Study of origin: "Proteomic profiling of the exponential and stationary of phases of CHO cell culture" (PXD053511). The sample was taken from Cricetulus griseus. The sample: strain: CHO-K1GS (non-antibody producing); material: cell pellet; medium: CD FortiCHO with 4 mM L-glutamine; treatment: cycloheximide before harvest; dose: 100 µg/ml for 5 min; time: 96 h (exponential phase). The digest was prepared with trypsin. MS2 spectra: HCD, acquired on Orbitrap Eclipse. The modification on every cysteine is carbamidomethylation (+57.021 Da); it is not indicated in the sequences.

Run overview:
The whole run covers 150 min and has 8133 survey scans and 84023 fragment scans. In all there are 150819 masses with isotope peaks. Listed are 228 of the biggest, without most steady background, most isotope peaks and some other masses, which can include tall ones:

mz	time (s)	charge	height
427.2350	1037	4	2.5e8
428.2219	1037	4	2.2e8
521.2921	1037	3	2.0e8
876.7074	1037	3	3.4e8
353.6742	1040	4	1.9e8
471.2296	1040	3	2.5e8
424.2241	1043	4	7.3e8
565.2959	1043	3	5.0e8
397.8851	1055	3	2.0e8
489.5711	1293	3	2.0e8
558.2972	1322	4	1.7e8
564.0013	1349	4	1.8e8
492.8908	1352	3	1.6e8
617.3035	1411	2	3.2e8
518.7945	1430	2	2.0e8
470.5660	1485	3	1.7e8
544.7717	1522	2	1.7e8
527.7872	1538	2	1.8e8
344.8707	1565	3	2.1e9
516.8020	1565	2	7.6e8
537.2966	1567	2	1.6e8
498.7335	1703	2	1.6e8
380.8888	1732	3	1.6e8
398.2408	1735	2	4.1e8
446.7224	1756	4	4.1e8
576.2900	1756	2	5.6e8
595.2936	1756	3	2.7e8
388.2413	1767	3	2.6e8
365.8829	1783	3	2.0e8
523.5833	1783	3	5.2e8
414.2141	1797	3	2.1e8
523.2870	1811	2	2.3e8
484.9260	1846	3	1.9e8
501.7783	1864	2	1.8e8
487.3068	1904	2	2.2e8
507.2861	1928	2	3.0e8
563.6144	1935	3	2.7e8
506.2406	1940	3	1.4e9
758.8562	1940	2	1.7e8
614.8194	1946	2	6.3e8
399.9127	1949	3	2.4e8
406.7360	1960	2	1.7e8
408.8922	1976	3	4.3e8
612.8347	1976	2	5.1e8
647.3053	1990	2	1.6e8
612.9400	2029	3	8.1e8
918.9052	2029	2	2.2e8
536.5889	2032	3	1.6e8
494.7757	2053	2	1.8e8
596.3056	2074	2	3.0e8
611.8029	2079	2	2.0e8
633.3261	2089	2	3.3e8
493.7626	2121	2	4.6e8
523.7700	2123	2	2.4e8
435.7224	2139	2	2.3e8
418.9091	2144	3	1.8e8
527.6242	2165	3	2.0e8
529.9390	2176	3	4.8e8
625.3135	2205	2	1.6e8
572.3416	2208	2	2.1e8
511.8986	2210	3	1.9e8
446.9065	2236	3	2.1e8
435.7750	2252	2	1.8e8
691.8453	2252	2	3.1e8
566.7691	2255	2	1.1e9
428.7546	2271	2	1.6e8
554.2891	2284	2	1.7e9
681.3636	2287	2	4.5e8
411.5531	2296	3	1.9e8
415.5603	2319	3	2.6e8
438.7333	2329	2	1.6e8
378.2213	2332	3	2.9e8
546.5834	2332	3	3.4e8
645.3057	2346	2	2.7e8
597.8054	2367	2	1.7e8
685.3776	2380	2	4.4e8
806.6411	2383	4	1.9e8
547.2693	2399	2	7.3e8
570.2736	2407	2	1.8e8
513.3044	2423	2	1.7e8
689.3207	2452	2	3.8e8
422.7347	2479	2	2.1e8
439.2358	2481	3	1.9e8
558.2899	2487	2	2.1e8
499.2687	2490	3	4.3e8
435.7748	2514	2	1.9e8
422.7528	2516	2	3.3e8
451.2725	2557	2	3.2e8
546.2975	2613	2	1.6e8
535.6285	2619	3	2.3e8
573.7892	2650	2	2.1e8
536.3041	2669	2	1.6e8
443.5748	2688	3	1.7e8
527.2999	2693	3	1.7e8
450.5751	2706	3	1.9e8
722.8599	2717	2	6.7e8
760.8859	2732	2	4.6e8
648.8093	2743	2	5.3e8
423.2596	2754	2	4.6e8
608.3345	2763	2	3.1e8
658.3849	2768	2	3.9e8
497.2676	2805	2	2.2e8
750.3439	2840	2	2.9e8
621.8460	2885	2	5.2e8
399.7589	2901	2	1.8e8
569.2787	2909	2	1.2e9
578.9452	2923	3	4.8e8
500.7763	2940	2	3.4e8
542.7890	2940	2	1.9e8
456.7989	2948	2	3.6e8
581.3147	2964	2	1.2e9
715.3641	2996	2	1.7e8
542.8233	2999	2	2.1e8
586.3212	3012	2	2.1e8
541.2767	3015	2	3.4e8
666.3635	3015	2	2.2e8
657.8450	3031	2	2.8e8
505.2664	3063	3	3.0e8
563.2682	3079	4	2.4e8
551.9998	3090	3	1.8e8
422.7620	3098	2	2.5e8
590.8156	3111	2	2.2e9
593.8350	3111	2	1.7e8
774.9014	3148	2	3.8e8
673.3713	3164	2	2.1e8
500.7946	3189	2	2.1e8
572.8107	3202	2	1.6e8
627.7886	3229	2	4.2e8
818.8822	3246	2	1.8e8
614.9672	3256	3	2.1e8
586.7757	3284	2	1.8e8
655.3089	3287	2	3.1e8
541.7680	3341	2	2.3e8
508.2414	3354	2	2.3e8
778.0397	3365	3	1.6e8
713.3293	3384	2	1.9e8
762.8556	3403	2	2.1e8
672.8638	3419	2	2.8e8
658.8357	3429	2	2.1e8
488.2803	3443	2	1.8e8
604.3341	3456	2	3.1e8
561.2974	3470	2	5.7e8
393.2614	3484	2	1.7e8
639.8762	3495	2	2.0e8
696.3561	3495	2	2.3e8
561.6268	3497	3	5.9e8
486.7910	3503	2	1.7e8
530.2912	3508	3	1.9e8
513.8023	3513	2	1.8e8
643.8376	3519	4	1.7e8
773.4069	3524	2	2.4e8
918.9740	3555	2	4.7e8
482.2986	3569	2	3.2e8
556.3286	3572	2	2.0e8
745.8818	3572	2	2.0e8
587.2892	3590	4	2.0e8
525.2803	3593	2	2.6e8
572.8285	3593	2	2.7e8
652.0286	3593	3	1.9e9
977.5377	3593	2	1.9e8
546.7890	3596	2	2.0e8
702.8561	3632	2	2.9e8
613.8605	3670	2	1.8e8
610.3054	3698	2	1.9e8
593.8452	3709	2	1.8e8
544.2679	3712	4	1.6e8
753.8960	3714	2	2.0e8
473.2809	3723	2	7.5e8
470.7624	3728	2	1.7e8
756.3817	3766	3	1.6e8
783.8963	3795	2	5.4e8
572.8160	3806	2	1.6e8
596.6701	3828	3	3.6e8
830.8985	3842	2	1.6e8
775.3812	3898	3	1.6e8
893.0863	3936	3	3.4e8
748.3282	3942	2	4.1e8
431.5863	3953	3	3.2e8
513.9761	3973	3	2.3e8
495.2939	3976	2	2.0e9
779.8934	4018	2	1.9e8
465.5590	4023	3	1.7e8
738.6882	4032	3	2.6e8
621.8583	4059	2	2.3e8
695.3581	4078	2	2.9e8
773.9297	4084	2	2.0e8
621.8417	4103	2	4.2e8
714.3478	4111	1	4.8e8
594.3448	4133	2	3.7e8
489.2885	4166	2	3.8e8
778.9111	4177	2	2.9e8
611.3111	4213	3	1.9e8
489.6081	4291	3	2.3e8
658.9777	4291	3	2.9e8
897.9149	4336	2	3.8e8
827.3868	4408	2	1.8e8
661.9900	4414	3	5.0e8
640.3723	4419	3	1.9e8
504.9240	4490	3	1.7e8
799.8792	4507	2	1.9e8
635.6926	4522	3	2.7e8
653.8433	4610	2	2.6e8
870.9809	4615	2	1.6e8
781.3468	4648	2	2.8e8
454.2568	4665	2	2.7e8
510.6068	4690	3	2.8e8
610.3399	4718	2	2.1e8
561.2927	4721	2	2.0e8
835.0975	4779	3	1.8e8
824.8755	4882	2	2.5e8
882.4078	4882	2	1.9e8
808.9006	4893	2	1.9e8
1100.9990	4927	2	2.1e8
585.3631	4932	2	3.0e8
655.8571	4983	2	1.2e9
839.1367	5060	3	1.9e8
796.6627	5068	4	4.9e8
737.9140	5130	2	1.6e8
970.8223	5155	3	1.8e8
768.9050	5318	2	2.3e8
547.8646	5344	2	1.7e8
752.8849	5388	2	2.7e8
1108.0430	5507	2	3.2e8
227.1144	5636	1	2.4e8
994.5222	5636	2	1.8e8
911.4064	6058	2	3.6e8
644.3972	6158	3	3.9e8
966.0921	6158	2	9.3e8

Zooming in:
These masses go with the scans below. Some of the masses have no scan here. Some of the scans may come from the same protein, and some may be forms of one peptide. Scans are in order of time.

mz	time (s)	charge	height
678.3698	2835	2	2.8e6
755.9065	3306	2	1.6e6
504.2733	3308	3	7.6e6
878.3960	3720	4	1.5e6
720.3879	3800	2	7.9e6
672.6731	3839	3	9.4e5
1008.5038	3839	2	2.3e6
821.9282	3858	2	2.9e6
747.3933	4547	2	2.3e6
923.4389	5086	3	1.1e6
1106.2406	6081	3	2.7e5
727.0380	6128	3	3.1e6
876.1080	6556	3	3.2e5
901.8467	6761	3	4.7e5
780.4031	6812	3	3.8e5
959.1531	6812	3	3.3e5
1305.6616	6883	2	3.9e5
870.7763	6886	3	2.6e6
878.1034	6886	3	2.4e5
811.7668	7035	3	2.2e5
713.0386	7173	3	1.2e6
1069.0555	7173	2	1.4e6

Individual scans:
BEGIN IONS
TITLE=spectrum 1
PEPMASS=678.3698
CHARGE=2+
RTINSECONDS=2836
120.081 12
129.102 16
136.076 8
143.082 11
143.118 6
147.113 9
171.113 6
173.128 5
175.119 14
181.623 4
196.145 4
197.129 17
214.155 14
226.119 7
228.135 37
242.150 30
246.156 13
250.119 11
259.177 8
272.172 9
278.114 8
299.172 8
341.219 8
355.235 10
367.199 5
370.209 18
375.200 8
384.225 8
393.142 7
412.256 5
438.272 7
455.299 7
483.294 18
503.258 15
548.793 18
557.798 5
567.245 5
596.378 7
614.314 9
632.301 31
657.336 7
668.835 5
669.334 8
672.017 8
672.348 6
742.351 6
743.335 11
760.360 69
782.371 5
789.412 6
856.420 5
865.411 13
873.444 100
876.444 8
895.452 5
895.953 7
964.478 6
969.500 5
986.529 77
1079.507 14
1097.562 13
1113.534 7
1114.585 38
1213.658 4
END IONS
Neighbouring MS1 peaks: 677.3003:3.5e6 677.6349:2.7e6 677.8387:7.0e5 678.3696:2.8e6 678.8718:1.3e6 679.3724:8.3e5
Sequences that fit:
- AAVQLLQEQEAR (0.99)
Fragment assignments: b_2+ 143.082, internal AV-CO 143.118, internal AV 171.113, y_1+ 175.119, a_3+ 214.155, internal VQ 228.135, b_3+ 242.150, y_2+ 246.156, internal AVQ 299.172, internal VQL 341.219, internal QLL 355.235, b_4+ 370.209, y_3+ 375.200, internal AVQL 412.256, a_5+ 455.299, b_5+ 483.294, y_4+ 503.258, y_9-H2O++ 548.793, y_9++ 557.798, b_6+ 596.378, y_5+ 632.301, y_6-H2O+ 742.351, y_6-NH3+ 743.335, y_6+ 760.360, y_7-NH3+ 856.420, y_7+ 873.444, y_8-NH3+ 969.500, y_8+ 986.529, y_9-NH3+ 1097.562, y_9+ 1114.585, y_10+ 1213.658

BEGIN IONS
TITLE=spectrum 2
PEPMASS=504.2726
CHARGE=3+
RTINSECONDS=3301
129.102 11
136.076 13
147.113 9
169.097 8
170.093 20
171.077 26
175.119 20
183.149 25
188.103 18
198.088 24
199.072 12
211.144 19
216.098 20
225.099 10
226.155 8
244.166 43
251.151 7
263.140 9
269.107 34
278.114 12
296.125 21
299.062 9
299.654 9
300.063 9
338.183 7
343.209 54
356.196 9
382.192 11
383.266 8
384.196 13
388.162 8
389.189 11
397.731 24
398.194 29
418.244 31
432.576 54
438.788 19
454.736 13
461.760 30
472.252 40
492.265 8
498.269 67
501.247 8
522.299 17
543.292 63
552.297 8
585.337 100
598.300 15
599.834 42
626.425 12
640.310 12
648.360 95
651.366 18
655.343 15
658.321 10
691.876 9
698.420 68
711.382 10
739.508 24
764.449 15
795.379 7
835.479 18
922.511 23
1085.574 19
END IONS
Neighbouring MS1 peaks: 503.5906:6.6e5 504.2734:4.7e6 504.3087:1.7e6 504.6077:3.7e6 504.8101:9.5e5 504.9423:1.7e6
Sequences that fit:
- QSPLYSHLLEPAR (0.99)
Fragment assignments: imm. Y 136.076, internal PA 169.097, y_1+ 175.119, internal PL-CO 183.149, a_2+ 188.103, b_2-H2O+ 198.088, b_2-NH3+ 199.072, internal PL 211.144, b_2+ 216.098, internal SH 225.099, internal HL 251.151, b_3-NH3+ 296.125, internal SHL 338.183, y_3+ 343.209, internal YSH 388.162, b_7-H2O++ 398.194, y_7++ 418.244, y_11+++ 432.576, b_8-H2O++ 454.736, y_8++ 461.760, y_4+ 472.252, precursor-H2O+++ 498.269, internal LYSH 501.247, y_9++ 543.292, y_5+ 585.337, internal PLYSH 598.300, y_10++ 599.834, y_11++ 648.360, b_6-H2O+ 658.321, y_12++ 691.876, y_6+ 698.420, internal PLYSHL 711.382, b_7-H2O+ 795.379, y_7+ 835.479, y_8+ 922.511, y_9+ 1085.574
Looks chimeric with: MHLGLVIPK (2+), giving y_1+ 147.113, y_2+ 244.166, b_2+ 269.107, b_3+ 382.192, b_5+ 552.297, y_6+ 626.425, b_6+ 651.366, y_7+ 739.508, b_7+ 764.449

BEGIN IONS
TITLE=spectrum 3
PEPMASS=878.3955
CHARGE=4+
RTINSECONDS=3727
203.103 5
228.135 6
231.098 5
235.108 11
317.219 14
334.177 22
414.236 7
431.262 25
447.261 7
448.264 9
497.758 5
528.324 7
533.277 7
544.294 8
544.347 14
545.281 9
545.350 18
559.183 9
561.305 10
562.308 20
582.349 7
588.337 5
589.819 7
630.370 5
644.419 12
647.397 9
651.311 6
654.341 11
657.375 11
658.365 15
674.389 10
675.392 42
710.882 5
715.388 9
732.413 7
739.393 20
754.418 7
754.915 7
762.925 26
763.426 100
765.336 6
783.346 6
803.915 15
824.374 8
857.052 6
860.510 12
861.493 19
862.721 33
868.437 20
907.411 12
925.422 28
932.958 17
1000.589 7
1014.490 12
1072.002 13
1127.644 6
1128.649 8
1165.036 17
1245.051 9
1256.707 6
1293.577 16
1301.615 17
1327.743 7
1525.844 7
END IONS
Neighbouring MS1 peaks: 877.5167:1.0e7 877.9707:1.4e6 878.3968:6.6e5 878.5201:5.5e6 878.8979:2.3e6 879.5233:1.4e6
Sequences that fit:
- AAPSHCSLTPCGEDYEEEGLELAPEADGRPPR (0.99)
Fragment assignments: y_9++ 497.758, y_10++ 533.277, internal PCGED 559.183, y_5+ 582.349, y_11++ 589.819, y_12++ 654.341, y_13++ 710.882, y_14++ 739.393, y_15++ 803.915, b_8+ 824.374, y_23+++ 862.721, y_16++ 868.437, b_9-H2O+ 907.411, b_9+ 925.422, y_17++ 932.958, y_18++ 1014.490, y_19++ 1072.002, y_21++ 1165.036, y_22++ 1245.051, y_23++ 1293.577

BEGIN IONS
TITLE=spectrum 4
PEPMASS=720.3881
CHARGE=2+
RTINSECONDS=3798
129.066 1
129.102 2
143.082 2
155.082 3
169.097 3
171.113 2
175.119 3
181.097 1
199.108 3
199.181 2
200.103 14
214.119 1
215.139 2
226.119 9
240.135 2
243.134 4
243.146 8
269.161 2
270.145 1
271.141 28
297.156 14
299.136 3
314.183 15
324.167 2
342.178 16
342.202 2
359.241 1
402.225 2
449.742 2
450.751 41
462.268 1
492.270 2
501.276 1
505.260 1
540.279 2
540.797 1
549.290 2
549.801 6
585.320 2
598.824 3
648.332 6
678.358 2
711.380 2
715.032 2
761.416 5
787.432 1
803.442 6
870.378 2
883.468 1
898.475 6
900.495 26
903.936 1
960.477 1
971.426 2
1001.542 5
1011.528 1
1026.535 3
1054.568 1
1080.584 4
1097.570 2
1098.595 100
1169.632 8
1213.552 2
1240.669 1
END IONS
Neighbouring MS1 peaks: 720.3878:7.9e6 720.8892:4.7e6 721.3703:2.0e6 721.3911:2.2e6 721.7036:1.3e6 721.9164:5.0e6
Sequences that fit:
- AGAAAPTPPAFELAR (0.99)
Fragment assignments: b_2+ 129.066, internal AA 143.082, internal AP 169.097, internal PT-CO 171.113, y_1+ 175.119, internal PT-H2O 181.097, internal PT 199.108, b_3+ 200.103, internal AAA 214.119, internal EL-CO 215.139, internal AAP 240.135, internal EL 243.134, a_4+ 243.146, internal APT 270.145, b_4+ 271.141, a_5+ 314.183, b_5-H2O+ 324.167, b_5+ 342.178, y_3+ 359.241, y_7++ 402.225, y_8++ 450.751, y_9-H2O++ 492.270, y_9++ 501.276, b_7+ 540.279, y_10-H2O++ 540.797, y_10++ 549.801, y_11++ 585.320, precursor-H2O++ 711.380, y_7+ 803.442, y_8-NH3+ 883.468, y_8+ 900.495, y_9+ 1001.542, y_10-H2O+ 1080.584, y_10+ 1098.595, y_11+ 1169.632, y_12+ 1240.669

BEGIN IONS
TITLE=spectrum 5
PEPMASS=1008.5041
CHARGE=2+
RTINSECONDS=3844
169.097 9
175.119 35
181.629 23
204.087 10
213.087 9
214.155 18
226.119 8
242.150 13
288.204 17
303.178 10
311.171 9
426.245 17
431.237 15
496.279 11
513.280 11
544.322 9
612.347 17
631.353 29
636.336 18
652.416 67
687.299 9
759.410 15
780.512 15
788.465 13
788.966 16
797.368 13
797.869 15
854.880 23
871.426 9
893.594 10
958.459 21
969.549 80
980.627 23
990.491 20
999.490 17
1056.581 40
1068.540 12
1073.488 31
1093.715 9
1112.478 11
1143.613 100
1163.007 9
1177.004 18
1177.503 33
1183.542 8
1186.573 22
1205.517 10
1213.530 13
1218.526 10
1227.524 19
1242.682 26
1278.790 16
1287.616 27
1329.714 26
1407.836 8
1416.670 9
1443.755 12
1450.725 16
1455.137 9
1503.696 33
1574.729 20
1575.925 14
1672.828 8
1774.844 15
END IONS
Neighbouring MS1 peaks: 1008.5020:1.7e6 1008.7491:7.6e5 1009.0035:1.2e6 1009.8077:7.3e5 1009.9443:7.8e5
Sequences that fit:
- ETIDNNSVSSPLQSLQQR (0.90)
Fragment assignments: y_1+ 175.119, b_2-H2O+ 213.087, y_2+ 303.178, y_3+ 431.237, y_4+ 544.322, y_5+ 631.353, b_6+ 687.299, y_6+ 759.410, y_8+ 969.549, precursor-H2O++ 999.490, y_9+ 1056.581, y_10+ 1143.613, y_11+ 1242.682, y_12+ 1329.714, y_13+ 1443.755, y_15+ 1672.828

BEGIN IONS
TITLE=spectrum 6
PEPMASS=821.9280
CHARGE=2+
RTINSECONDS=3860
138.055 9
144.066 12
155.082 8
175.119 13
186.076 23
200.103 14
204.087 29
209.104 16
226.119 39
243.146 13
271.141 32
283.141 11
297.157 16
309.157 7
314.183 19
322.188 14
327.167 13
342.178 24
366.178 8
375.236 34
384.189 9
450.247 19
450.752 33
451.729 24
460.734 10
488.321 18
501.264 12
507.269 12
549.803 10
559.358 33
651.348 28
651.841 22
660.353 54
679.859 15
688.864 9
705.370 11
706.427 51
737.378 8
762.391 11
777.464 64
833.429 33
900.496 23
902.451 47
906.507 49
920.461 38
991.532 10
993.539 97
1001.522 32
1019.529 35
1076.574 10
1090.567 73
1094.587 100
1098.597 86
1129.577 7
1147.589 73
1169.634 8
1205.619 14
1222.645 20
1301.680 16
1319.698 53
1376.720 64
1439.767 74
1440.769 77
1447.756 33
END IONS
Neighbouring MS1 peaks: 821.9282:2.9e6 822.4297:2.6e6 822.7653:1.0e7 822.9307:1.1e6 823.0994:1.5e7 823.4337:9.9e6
Sequences that fit:
- AGAAAPT[+203.0794]PPAFELAR (0.90)
Fragment assignments: ox HexNAc fragment 138.055, ox HexNAc fragment 144.066, y_1+ 175.119, ox HexNAc-H2O 186.076, b_3+ 200.103, ox HexNAc 204.087, a_4+ 243.146, b_4+ 271.141, a_5+ 314.183, b_5+ 342.178, y_8++ 450.752, y_10++ 549.803, y_8+ 900.496, y_10+ 1098.597, y_11+ 1169.634, Y0+ 1439.767, Y0+ M+1 1440.769

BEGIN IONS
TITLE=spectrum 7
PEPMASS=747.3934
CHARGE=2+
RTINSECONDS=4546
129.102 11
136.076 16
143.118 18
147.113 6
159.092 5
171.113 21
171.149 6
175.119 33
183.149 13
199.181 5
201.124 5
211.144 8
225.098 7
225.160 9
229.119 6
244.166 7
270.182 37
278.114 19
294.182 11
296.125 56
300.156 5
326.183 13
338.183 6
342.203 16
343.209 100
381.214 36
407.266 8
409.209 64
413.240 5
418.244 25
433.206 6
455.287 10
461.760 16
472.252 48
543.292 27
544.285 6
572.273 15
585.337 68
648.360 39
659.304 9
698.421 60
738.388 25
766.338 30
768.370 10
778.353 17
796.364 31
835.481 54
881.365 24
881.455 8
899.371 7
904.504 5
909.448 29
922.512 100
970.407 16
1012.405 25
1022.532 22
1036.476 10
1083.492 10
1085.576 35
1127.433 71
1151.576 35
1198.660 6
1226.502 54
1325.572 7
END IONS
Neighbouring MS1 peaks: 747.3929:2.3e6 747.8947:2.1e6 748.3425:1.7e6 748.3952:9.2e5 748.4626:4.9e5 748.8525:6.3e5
Against scan 2, this peptide measures about 17.02 Da lighter. The peaks in common include scan 2's y_6+, y_7+, y_7++, y_8+, y_8++, y_9+, y_9++ and y_11++.
Sequences that fit:
- [-17.0265]-QSPLYSHLLEPAR (0.99)
Fragment assignments: imm. Y 136.076, y_1+ 175.119, internal PL-CO 183.149, internal PL 211.144, internal SH 225.098, b_3-H2O+ 278.114, b_3+ 296.125, y_3-NH3+ 326.183, internal SHL 338.183, y_3+ 343.209, a_4+ 381.214, b_4+ 409.209, y_7++ 418.244, y_8++ 461.760, y_4+ 472.252, y_9++ 543.292, b_5+ 572.273, y_5+ 585.337, y_11++ 648.360, b_6+ 659.304, y_6+ 698.421, precursor-H2O++ 738.388, a_7+ 768.370, b_7-H2O+ 778.353, b_7+ 796.364, y_7+ 835.481, a_8+ 881.455, y_8-H2O+ 904.504, b_8+ 909.448, y_8+ 922.512, b_9+ 1022.532, y_9+ 1085.576, b_10+ 1151.576, y_10+ 1198.660
Looks chimeric with: GLVVDMDGFEEER (2+), giving b_2+ 171.113, b_3+ 270.182, y_3+ 433.206, y_6+ 766.338, y_7+ 881.365, y_8+ 1012.405, y_9+ 1127.433, y_10+ 1226.502, y_11+ 1325.572

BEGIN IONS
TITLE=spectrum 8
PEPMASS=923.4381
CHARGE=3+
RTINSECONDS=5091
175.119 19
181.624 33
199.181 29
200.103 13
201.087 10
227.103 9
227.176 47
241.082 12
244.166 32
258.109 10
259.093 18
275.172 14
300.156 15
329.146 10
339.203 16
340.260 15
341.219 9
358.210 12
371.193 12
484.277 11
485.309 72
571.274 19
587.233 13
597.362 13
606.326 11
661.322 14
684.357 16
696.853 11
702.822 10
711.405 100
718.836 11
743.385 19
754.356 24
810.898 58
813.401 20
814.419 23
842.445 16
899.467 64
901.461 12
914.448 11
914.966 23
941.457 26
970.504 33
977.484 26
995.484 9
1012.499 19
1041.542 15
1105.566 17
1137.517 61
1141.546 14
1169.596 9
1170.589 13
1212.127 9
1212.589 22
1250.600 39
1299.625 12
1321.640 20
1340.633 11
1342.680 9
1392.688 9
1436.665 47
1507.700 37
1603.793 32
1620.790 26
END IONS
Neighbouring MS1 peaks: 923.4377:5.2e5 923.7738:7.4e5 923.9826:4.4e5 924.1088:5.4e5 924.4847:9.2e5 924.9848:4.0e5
Sequences that fit:
- QAIEELEGAAEAQEEEAAGMPEPLQK (0.95)
Fragment assignments: b_2+ 200.103, internal EGA 258.109, y_2+ 275.172, internal LEG 300.156, internal EAQ 329.146, internal PLQ 339.203, internal LEGA 371.193, y_4+ 485.309, b_5+ 571.274, b_6+ 684.357, y_6+ 711.405, b_7+ 813.401, y_7+ 842.445, y_8+ 899.467, b_9+ 941.457, y_9+ 970.504, b_10+ 1012.499, y_10+ 1041.542, b_11+ 1141.546, y_11+ 1170.589, y_12+ 1299.625, b_13+ 1340.633

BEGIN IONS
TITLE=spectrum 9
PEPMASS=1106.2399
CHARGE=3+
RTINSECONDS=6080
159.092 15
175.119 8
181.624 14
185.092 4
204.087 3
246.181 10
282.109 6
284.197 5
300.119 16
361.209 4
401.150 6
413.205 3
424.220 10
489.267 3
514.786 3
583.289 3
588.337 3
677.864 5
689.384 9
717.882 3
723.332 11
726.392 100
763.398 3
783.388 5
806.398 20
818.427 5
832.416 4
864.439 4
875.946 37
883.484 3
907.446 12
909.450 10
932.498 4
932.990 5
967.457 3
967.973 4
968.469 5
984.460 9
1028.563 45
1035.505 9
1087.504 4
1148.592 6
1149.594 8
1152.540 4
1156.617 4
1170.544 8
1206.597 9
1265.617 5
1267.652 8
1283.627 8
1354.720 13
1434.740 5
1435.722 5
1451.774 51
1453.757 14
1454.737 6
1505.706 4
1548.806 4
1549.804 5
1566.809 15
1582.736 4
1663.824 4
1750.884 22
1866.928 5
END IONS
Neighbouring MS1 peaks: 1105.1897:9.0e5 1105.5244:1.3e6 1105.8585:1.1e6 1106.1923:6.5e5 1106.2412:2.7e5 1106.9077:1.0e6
Sequences that fit:
- GLIPVSTAGSTGPEWLPSDPPTQPLETVQDVK (0.99)
Fragment assignments: imm. W 159.092, internal PS 185.092, y_2+ 246.181, internal PSD-H2O 282.109, b_3+ 284.197, internal PSD 300.119, y_3+ 361.209, internal LPSD 413.205, internal PPTQ 424.220, y_4+ 489.267, y_9++ 514.786, y_5+ 588.337, y_12++ 677.864, y_6+ 689.384, y_13-NH3++ 717.882, y_13++ 726.392, y_7+ 818.427, y_16++ 875.946, b_10+ 883.484, y_17++ 932.498, y_9+ 1028.563, y_10+ 1156.617, b_14+ 1267.652, y_12+ 1354.720, y_13-NH3+ 1434.740, b_15-H2O+ 1435.722, y_13+ 1451.774, b_16-H2O+ 1548.806, b_16-H2O+ M+1 1549.804, b_16+ 1566.809
Looks chimeric with: IASSSSENNFLSGSPSSPMGDILQTPQFQMR (3+), giving y_1+ 175.119, y_6+ 806.398, y_7+ 907.446, y_8+ 1035.505, y_9+ 1148.592

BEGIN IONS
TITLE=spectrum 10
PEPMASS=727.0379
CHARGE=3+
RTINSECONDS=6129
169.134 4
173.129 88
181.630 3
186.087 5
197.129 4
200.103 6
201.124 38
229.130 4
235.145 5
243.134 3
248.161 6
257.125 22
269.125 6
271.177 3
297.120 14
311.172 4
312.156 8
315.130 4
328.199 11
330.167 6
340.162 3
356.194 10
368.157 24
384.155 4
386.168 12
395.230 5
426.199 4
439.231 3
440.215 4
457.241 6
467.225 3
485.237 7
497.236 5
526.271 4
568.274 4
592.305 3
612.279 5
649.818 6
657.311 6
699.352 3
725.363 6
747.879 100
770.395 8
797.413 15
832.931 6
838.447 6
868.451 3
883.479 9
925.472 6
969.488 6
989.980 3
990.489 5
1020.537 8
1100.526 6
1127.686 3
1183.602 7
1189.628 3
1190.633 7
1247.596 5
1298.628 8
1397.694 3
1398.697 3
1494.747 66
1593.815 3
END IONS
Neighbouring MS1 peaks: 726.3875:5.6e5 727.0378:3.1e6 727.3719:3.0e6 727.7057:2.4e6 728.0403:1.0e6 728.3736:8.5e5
Sequences that fit:
- SLEGGAAVPVDYHLLMMFTK (0.99)
Fragment assignments: internal VP-CO 169.134, a_2+ 173.129, internal GGA 186.087, internal VP 197.129, internal GAA 200.103, b_2+ 201.124, internal LE 243.134, y_2+ 248.161, internal GGAA 257.125, b_3-H2O+ 312.156, internal EGGA 315.130, b_3+ 330.167, y_3+ 395.230, b_5-H2O+ 426.199, b_6-H2O+ 497.236, y_4+ 526.271, b_7-H2O+ 568.274, y_9++ 592.305, internal PVDYH 612.279, y_10++ 649.818, y_5+ 657.311, y_11++ 699.352, internal PVDYHL 725.363, y_12++ 747.879, y_6+ 770.395, y_13++ 797.413, y_14++ 832.931, y_15++ 868.451, y_7+ 883.479, y_17++ 925.472, y_8+ 1020.537, y_9+ 1183.602, y_10+ 1298.628, y_11+ 1397.694, y_11+ M+1 1398.697, y_12+ 1494.747, y_13+ 1593.815

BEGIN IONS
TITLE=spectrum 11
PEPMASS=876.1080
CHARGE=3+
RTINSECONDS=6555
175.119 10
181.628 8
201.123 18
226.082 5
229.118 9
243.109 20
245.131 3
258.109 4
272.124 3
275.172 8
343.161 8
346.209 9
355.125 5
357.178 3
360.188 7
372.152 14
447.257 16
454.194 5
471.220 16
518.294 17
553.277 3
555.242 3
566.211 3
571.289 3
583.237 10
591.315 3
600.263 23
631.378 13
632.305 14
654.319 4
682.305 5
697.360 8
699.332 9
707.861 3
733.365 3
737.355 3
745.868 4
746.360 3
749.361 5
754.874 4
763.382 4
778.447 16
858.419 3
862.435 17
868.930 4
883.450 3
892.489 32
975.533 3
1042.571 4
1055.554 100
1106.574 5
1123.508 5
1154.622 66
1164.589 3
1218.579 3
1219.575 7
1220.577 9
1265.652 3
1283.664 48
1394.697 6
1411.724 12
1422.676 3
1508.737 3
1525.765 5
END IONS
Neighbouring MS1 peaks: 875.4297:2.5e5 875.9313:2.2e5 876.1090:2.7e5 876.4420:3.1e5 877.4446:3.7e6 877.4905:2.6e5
Sequences that fit:
- VGDPPPEGLPGFNSGVMLLNLEAM[+15.9949]R (0.75)
- VGDPPPEGLPGFNSGVM[+15.9949]LLNLEAMR (0.15)
Fragment assignments for the leading candidate: y_1+ 175.119, b_3+ 272.124, y_6+ 749.361, b_9+ 862.435, y_8+ 975.533, y_9-CH4SO+ 1042.571, y_9+ 1106.574

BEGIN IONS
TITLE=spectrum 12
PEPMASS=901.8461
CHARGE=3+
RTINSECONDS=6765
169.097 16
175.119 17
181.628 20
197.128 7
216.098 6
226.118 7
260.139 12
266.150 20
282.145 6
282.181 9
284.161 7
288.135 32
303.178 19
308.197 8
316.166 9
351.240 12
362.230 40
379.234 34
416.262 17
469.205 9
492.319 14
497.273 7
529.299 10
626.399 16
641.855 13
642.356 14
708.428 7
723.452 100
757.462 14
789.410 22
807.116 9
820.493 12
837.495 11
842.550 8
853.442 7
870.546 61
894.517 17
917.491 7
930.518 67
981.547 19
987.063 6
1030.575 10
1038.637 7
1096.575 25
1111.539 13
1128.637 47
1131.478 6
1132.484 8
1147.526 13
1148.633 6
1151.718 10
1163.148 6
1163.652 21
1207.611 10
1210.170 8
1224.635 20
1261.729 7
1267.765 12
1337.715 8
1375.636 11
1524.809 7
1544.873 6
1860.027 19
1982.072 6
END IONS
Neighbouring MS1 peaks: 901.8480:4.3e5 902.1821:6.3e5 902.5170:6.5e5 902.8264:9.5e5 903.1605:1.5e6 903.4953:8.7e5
Sequences that fit:
- APPLPPALIPALSQLQDSGNPPLIQR (0.99)
Fragment assignments: b_2+ 169.097, y_1+ 175.119, internal SQ 216.098, b_3+ 266.150, internal PAL 282.181, y_2+ 303.178, internal PPL 308.197, a_4+ 351.240, y_6++ 362.230, b_4+ 379.234, y_3+ 416.262, internal PPALI 492.319, internal PALSQ 497.273, y_5+ 626.399, y_6+ 723.452, b_8+ 757.462, y_7+ 837.495, a_9+ 842.550, b_9+ 870.546, y_8+ 894.517, y_17++ 917.491, y_9+ 981.547, y_19++ 1030.575, b_11+ 1038.637, y_10+ 1096.575, b_12+ 1151.718, y_22++ 1163.148, y_11-NH3+ 1207.611, y_11+ 1224.635, y_12+ 1337.715
Looks chimeric with: TWYPVSIPAFYNPVTSLLKPVGEK (3+), giving b_2+ 288.135, y_5+ 529.299, y_12+ 1267.765, y_14+ 1544.873, y_17+ 1860.027

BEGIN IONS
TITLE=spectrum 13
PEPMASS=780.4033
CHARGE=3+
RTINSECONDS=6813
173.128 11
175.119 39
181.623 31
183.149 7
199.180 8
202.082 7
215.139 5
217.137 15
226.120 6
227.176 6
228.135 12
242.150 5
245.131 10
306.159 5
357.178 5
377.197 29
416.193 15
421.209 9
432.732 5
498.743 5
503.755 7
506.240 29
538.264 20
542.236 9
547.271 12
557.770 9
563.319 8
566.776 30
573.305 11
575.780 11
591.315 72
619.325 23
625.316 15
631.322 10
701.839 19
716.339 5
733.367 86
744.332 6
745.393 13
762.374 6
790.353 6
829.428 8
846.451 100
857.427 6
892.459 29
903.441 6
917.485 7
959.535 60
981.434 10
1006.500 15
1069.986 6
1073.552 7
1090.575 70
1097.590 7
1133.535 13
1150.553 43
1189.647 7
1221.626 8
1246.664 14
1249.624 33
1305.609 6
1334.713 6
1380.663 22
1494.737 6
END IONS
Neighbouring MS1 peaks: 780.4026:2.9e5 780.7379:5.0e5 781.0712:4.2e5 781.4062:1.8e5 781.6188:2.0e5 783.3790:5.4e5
Sequences that fit:
- PPPEGLPGFNSGVMLLNLEAMR (0.99)
Fragment assignments: y_1+ 175.119, internal LL-CO 199.180, internal NS 202.082, internal ML-CO 217.137, internal LL 227.176, internal LN 228.135, internal ML 245.131, y_2+ 306.159, internal NLE 357.178, y_3+ 377.197, internal PGFN 416.193, b_4+ 421.209, y_4+ 506.240, a_6+ 563.319, b_6-H2O+ 573.305, b_6+ 591.315, y_5+ 619.325, y_6-NH3+ 716.339, y_6+ 733.367, b_8+ 745.393, y_7-NH3+ 829.428, y_7+ 846.451, b_9+ 892.459, y_8+ 959.535, b_10+ 1006.500, y_9-NH3+ 1073.552, y_9+ 1090.575, b_12-NH3+ 1133.535, b_12+ 1150.553, y_10+ 1189.647, a_13+ 1221.626, y_11+ 1246.664, b_13+ 1249.624, b_14+ 1380.663

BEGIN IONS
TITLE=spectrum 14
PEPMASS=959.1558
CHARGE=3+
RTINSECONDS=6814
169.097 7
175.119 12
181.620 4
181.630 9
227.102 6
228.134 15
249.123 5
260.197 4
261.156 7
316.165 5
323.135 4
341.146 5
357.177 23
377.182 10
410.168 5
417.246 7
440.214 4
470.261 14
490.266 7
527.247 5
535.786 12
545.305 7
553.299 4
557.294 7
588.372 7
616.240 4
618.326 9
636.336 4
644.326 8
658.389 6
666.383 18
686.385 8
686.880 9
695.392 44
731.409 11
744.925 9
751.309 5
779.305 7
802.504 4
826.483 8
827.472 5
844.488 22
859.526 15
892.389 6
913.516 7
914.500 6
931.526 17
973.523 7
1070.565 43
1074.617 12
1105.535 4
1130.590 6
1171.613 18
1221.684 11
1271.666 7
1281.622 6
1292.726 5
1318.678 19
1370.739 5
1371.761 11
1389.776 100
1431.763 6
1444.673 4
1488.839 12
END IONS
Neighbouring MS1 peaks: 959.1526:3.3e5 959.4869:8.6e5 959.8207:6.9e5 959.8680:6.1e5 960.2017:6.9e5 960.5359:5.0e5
Sequences that fit:
- VQELPVPSEACAYLFTPEWLQGVNK (0.99)
Fragment assignments: b_2+ 228.134, y_2+ 261.156, b_3+ 357.177, y_4+ 417.246, b_4+ 470.261, y_9++ 535.786, y_5+ 545.305, internal PSEACA 616.240, y_6+ 658.389, b_6+ 666.383, y_9+ 1070.565, y_19++ 1105.535, y_10+ 1171.613, b_12+ 1281.622, y_11+ 1318.678, y_12+ 1431.763, b_13+ 1444.673
Looks chimeric with: TFQLQLLSPSSSVVPAFNTGTITQVIK (3+), giving b_2+ 249.123, y_2+ 260.197, b_3+ 377.182, b_4+ 490.266, y_5+ 588.372, b_5+ 618.326, b_6+ 731.409, y_7+ 802.504, b_7+ 844.488, y_8+ 859.526, b_8+ 931.526, y_10+ 1074.617, y_11+ 1221.684, y_12+ 1292.726, y_13+ 1389.776, y_14+ 1488.839

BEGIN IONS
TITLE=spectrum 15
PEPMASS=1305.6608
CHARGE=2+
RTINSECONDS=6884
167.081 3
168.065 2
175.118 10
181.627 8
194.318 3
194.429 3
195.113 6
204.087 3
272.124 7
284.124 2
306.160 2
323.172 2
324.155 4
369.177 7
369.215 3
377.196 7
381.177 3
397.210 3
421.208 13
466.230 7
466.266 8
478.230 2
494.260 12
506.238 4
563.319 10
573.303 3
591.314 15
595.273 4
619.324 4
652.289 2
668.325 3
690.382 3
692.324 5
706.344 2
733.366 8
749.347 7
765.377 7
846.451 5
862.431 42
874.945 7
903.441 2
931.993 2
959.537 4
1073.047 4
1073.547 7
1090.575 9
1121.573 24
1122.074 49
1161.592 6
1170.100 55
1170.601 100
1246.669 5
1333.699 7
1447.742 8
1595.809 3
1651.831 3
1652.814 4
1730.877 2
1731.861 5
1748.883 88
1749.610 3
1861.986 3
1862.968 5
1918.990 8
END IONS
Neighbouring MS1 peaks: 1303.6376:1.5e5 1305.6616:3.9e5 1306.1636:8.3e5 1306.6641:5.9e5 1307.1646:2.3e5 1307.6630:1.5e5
Compared with scan 13, the neutral mass is about 271.12 Da heavier. The peaks in common include scan 13's y_3+, y_4+, y_5+, y_6+, y_7+, y_8+, y_9+ and y_11+. Moved by the same mass: scan 13's b_4+ to 692.324 (b_7+ here), b_6+ to 862.431 (b_9+ here).
Sequences that fit:
- VGDPPPEGLPGFNSGVMLLNLEAMR (0.99)
Fragment assignments: y_1+ 175.118, internal PP 195.113, b_3+ 272.124, internal PEG 284.124, y_2+ 306.160, internal PPE 324.155, b_4+ 369.177, y_3+ 377.196, internal PPEG 381.177, internal PEGL 397.210, internal PPPE 421.208, b_5+ 466.230, internal PPPEG 478.230, internal PPEGL 494.260, y_4+ 506.238, internal PPPEGL 591.314, y_5+ 619.324, b_7+ 692.324, y_6+ 733.366, b_8+ 749.347, y_7+ 846.451, b_9+ 862.431, y_16++ 874.945, y_8+ 959.537, y_20++ 1073.047, y_9-NH3+ 1073.547, y_9+ 1090.575, y_21++ 1121.573, y_21++ M+1 1122.074, y_22-NH3++ 1161.592, y_22++ 1170.100, y_22++ M+1 1170.601, y_11+ 1246.669, y_12+ 1333.699, y_13+ 1447.742, y_15+ 1651.831, y_16-H2O+ 1730.877, y_16-NH3+ 1731.861, y_16+ 1748.883, y_18+ 1918.990

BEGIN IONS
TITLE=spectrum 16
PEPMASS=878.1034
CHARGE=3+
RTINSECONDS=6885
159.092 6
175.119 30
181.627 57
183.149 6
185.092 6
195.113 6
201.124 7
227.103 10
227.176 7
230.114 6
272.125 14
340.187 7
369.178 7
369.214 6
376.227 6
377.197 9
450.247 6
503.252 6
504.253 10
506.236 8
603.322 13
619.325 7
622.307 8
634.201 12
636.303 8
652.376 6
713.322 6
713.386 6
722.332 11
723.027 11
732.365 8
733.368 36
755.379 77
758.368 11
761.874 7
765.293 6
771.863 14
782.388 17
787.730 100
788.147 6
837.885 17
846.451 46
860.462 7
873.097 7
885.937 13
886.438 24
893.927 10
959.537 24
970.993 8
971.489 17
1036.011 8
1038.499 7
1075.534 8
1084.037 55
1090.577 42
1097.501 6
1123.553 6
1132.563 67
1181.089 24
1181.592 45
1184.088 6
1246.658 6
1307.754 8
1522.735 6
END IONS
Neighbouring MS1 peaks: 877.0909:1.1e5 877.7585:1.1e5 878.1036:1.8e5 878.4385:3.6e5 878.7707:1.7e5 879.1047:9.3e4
Sequences that fit: unassigned

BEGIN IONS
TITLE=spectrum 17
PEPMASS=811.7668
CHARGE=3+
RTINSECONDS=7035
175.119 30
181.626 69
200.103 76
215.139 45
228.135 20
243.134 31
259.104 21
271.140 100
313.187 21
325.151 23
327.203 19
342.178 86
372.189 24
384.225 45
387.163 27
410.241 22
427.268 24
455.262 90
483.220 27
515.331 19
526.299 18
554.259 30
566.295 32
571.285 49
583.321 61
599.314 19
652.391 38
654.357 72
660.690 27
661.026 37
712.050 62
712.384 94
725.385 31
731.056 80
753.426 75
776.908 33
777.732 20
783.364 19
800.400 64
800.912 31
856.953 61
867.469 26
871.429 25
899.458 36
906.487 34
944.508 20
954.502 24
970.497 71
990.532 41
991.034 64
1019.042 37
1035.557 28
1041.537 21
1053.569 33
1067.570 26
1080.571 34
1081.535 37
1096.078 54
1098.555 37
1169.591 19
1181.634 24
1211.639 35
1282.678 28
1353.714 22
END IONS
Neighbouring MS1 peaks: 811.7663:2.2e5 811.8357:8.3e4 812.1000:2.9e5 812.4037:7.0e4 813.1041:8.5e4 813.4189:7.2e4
Sequences that fit:
- LEGPGPAVLYQEVDEAIHQLVR (0.99)
Fragment assignments: y_1+ 175.119, a_2+ 215.139, b_2+ 243.134, y_4+ 515.331, y_5+ 652.391, y_19+++ 712.050, y_19+++ M+1 712.384, y_20+++ 731.056, y_14++ 856.953, y_15++ 906.487, y_17++ 990.532, y_17++ M+1 991.034, y_18++ 1019.042, y_19++ 1067.570, y_9+ 1080.571, y_20++ 1096.078, b_13+ 1353.714

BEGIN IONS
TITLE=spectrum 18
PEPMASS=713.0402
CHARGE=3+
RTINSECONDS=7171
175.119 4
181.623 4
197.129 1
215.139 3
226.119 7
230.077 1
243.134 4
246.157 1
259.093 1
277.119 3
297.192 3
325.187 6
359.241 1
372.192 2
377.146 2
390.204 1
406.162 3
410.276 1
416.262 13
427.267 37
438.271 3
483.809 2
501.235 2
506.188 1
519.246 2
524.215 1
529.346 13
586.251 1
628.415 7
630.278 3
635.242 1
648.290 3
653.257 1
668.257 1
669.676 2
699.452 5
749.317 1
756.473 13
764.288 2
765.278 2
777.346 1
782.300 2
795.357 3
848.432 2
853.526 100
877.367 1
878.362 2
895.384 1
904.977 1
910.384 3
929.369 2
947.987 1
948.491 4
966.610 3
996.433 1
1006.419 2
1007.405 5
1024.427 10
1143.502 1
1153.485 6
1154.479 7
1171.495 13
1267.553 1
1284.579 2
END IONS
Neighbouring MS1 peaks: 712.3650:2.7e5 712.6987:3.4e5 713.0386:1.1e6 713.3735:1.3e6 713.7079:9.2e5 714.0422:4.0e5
Sequences that fit:
- ELFEEFDNFLPGAVIGIAR (0.99)
Fragment assignments: y_1+ 175.119, a_2+ 215.139, internal PGA 226.119, internal DN 230.077, b_2+ 243.134, y_2+ 246.157, internal EE 259.093, internal FE 277.119, internal PGAV 325.187, y_3+ 359.241, b_3-H2O+ 372.192, internal FDN 377.146, b_3+ 390.204, internal FEE 406.162, y_4+ 416.262, y_9++ 427.267, internal PGAVI 438.271, y_10++ 483.809, b_4-H2O+ 501.235, internal EFDN 506.188, b_4+ 519.246, internal FDNF 524.215, y_5+ 529.346, y_6+ 628.415, b_5-H2O+ 630.278, b_5+ 648.290, y_7+ 699.452, y_8+ 756.473, b_6-H2O+ 777.346, b_6+ 795.357, y_9+ 853.526, b_7+ 910.384, y_17++ 947.987, y_10+ 966.610, a_8+ 996.433, b_8-H2O+ 1006.419, b_8-NH3+ 1007.405, b_8+ 1024.427, a_9+ 1143.502, b_9-H2O+ 1153.485, b_9-NH3+ 1154.479, b_9+ 1171.495, b_10-NH3+ 1267.553, b_10+ 1284.579

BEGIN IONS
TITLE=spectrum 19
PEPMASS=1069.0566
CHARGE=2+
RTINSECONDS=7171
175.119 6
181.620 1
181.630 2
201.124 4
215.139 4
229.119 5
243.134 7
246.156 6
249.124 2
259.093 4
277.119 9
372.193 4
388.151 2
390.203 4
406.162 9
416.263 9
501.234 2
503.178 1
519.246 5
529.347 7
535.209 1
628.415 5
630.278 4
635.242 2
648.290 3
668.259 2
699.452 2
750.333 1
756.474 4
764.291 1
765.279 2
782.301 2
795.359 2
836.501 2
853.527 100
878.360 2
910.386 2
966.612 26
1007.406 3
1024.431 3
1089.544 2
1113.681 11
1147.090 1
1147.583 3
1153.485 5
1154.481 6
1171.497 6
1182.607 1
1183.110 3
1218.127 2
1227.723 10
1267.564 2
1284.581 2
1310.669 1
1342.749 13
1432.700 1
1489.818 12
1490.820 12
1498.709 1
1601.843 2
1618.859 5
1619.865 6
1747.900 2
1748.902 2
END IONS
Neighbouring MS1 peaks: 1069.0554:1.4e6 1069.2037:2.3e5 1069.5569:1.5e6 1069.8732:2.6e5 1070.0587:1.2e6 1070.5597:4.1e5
Same neutral mass as scan 18, at another charge and at about the same time. Recurring here: scan 18's y_2+, y_4+, y_5+, y_6+, y_7+, y_8+, y_9+ and y_10+.
Sequences that fit:
- ELFEEFDNFLPGAVIGIAR (0.99)
Fragment assignments: y_1+ 175.119, a_2+ 215.139, b_2+ 243.134, y_2+ 246.156, internal FE-CO 249.124, internal EE 259.093, internal FE 277.119, b_3-H2O+ 372.193, internal FEE-H2O 388.151, b_3+ 390.203, internal FEE 406.162, y_4+ 416.263, b_4-H2O+ 501.234, b_4+ 519.246, y_5+ 529.347, y_6+ 628.415, b_5-H2O+ 630.278, b_5+ 648.290, y_7+ 699.452, y_8+ 756.474, b_6+ 795.359, y_9-NH3+ 836.501, y_9+ 853.527, b_7+ 910.386, y_10+ 966.612, b_8-NH3+ 1007.406, b_8+ 1024.431, y_11+ 1113.681, b_9-H2O+ 1153.485, b_9-H2O+ M+1 1154.481, b_9+ 1171.497, y_12+ 1227.723, b_10-NH3+ 1267.564, b_10+ 1284.581, y_13+ 1342.749, y_14+ 1489.818, y_14+ M+1 1490.820, y_15-NH3+ 1601.843, y_15+ 1618.859, y_15+ M+1 1619.865, y_16+ 1747.900, y_16+ M+1 1748.902

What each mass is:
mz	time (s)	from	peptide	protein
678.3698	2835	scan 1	AAVQLLQEQEAR	Rho guanine nucleotide exchange factor 40 (A0A061IP88)
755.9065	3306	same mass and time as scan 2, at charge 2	QSPLYSHLLEPAR	Xxylt1
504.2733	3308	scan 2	QSPLYSHLLEPAR	Xxylt1
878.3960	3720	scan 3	AAPSHCSLTPCGEDYEEEGLELAPEADGRPPR	Rho guanine nucleotide exchange factor 40 (A0A061IP88)
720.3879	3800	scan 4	AGAAAPTPPAFELAR	Xxylt1
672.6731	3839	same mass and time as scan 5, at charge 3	ETIDNNSVSSPLQSLQQR	-
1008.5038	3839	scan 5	ETIDNNSVSSPLQSLQQR	-
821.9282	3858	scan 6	AGAAAPT[+203.0794]PPAFELAR	Xxylt1
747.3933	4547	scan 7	[-17.0265]-QSPLYSHLLEPAR	Xxylt1
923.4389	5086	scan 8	QAIEELEGAAEAQEEEAAGMPEPLQK	Rho guanine nucleotide exchange factor 40 (A0A061IP88)
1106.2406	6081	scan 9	GLIPVSTAGSTGPEWLPSDPPTQPLETVQDVK	Rho guanine nucleotide exchange factor 40 (A0A061IP88)
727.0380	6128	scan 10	SLEGGAAVPVDYHLLMMFTK	Xxylt1
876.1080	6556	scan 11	VGDPPPEGLPGFNSGVMLLNLEAM[+15.9949]R (site uncertain)	Xxylt1
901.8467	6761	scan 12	APPLPPALIPALSQLQDSGNPPLIQR	Rho guanine nucleotide exchange factor 40 (A0A061IP88)
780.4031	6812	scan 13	PPPEGLPGFNSGVMLLNLEAMR	Xxylt1
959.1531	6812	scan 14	VQELPVPSEACAYLFTPEWLQGVNK	Rho guanine nucleotide exchange factor 40 (A0A061IP88)
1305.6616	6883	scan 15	VGDPPPEGLPGFNSGVMLLNLEAMR	Xxylt1
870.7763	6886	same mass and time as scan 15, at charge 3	VGDPPPEGLPGFNSGVMLLNLEAMR	Xxylt1
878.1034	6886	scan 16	not assigned	-
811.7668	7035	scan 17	LEGPGPAVLYQEVDEAIHQLVR	Rho guanine nucleotide exchange factor 40 (A0A061IP88)
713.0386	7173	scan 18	ELFEEFDNFLPGAVIGIAR	Xxylt1
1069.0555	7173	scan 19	ELFEEFDNFLPGAVIGIAR	Xxylt1

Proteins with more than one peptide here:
- Scans 1, 3, 8, 9, 12, 14 and 17: 7 peptides of Rho guanine nucleotide exchange factor 40 (H671_1g2249, A0A061IP88). These scans cover residues 131-155, 470-501, 593-618, 692-717, 746-767, 998-1029 and 1234-1245 of its 1522 residues.
- Scans 2, 4, 6, 7, 10, 11, 13, 15, 18 and 19: 6 peptides of Xyloside xylosyltransferase 1 (Xxylt1, A0A8C2LDB0). These scans cover residues 60-74, 87-106, 236-254 and 276-313 of its 392 residues.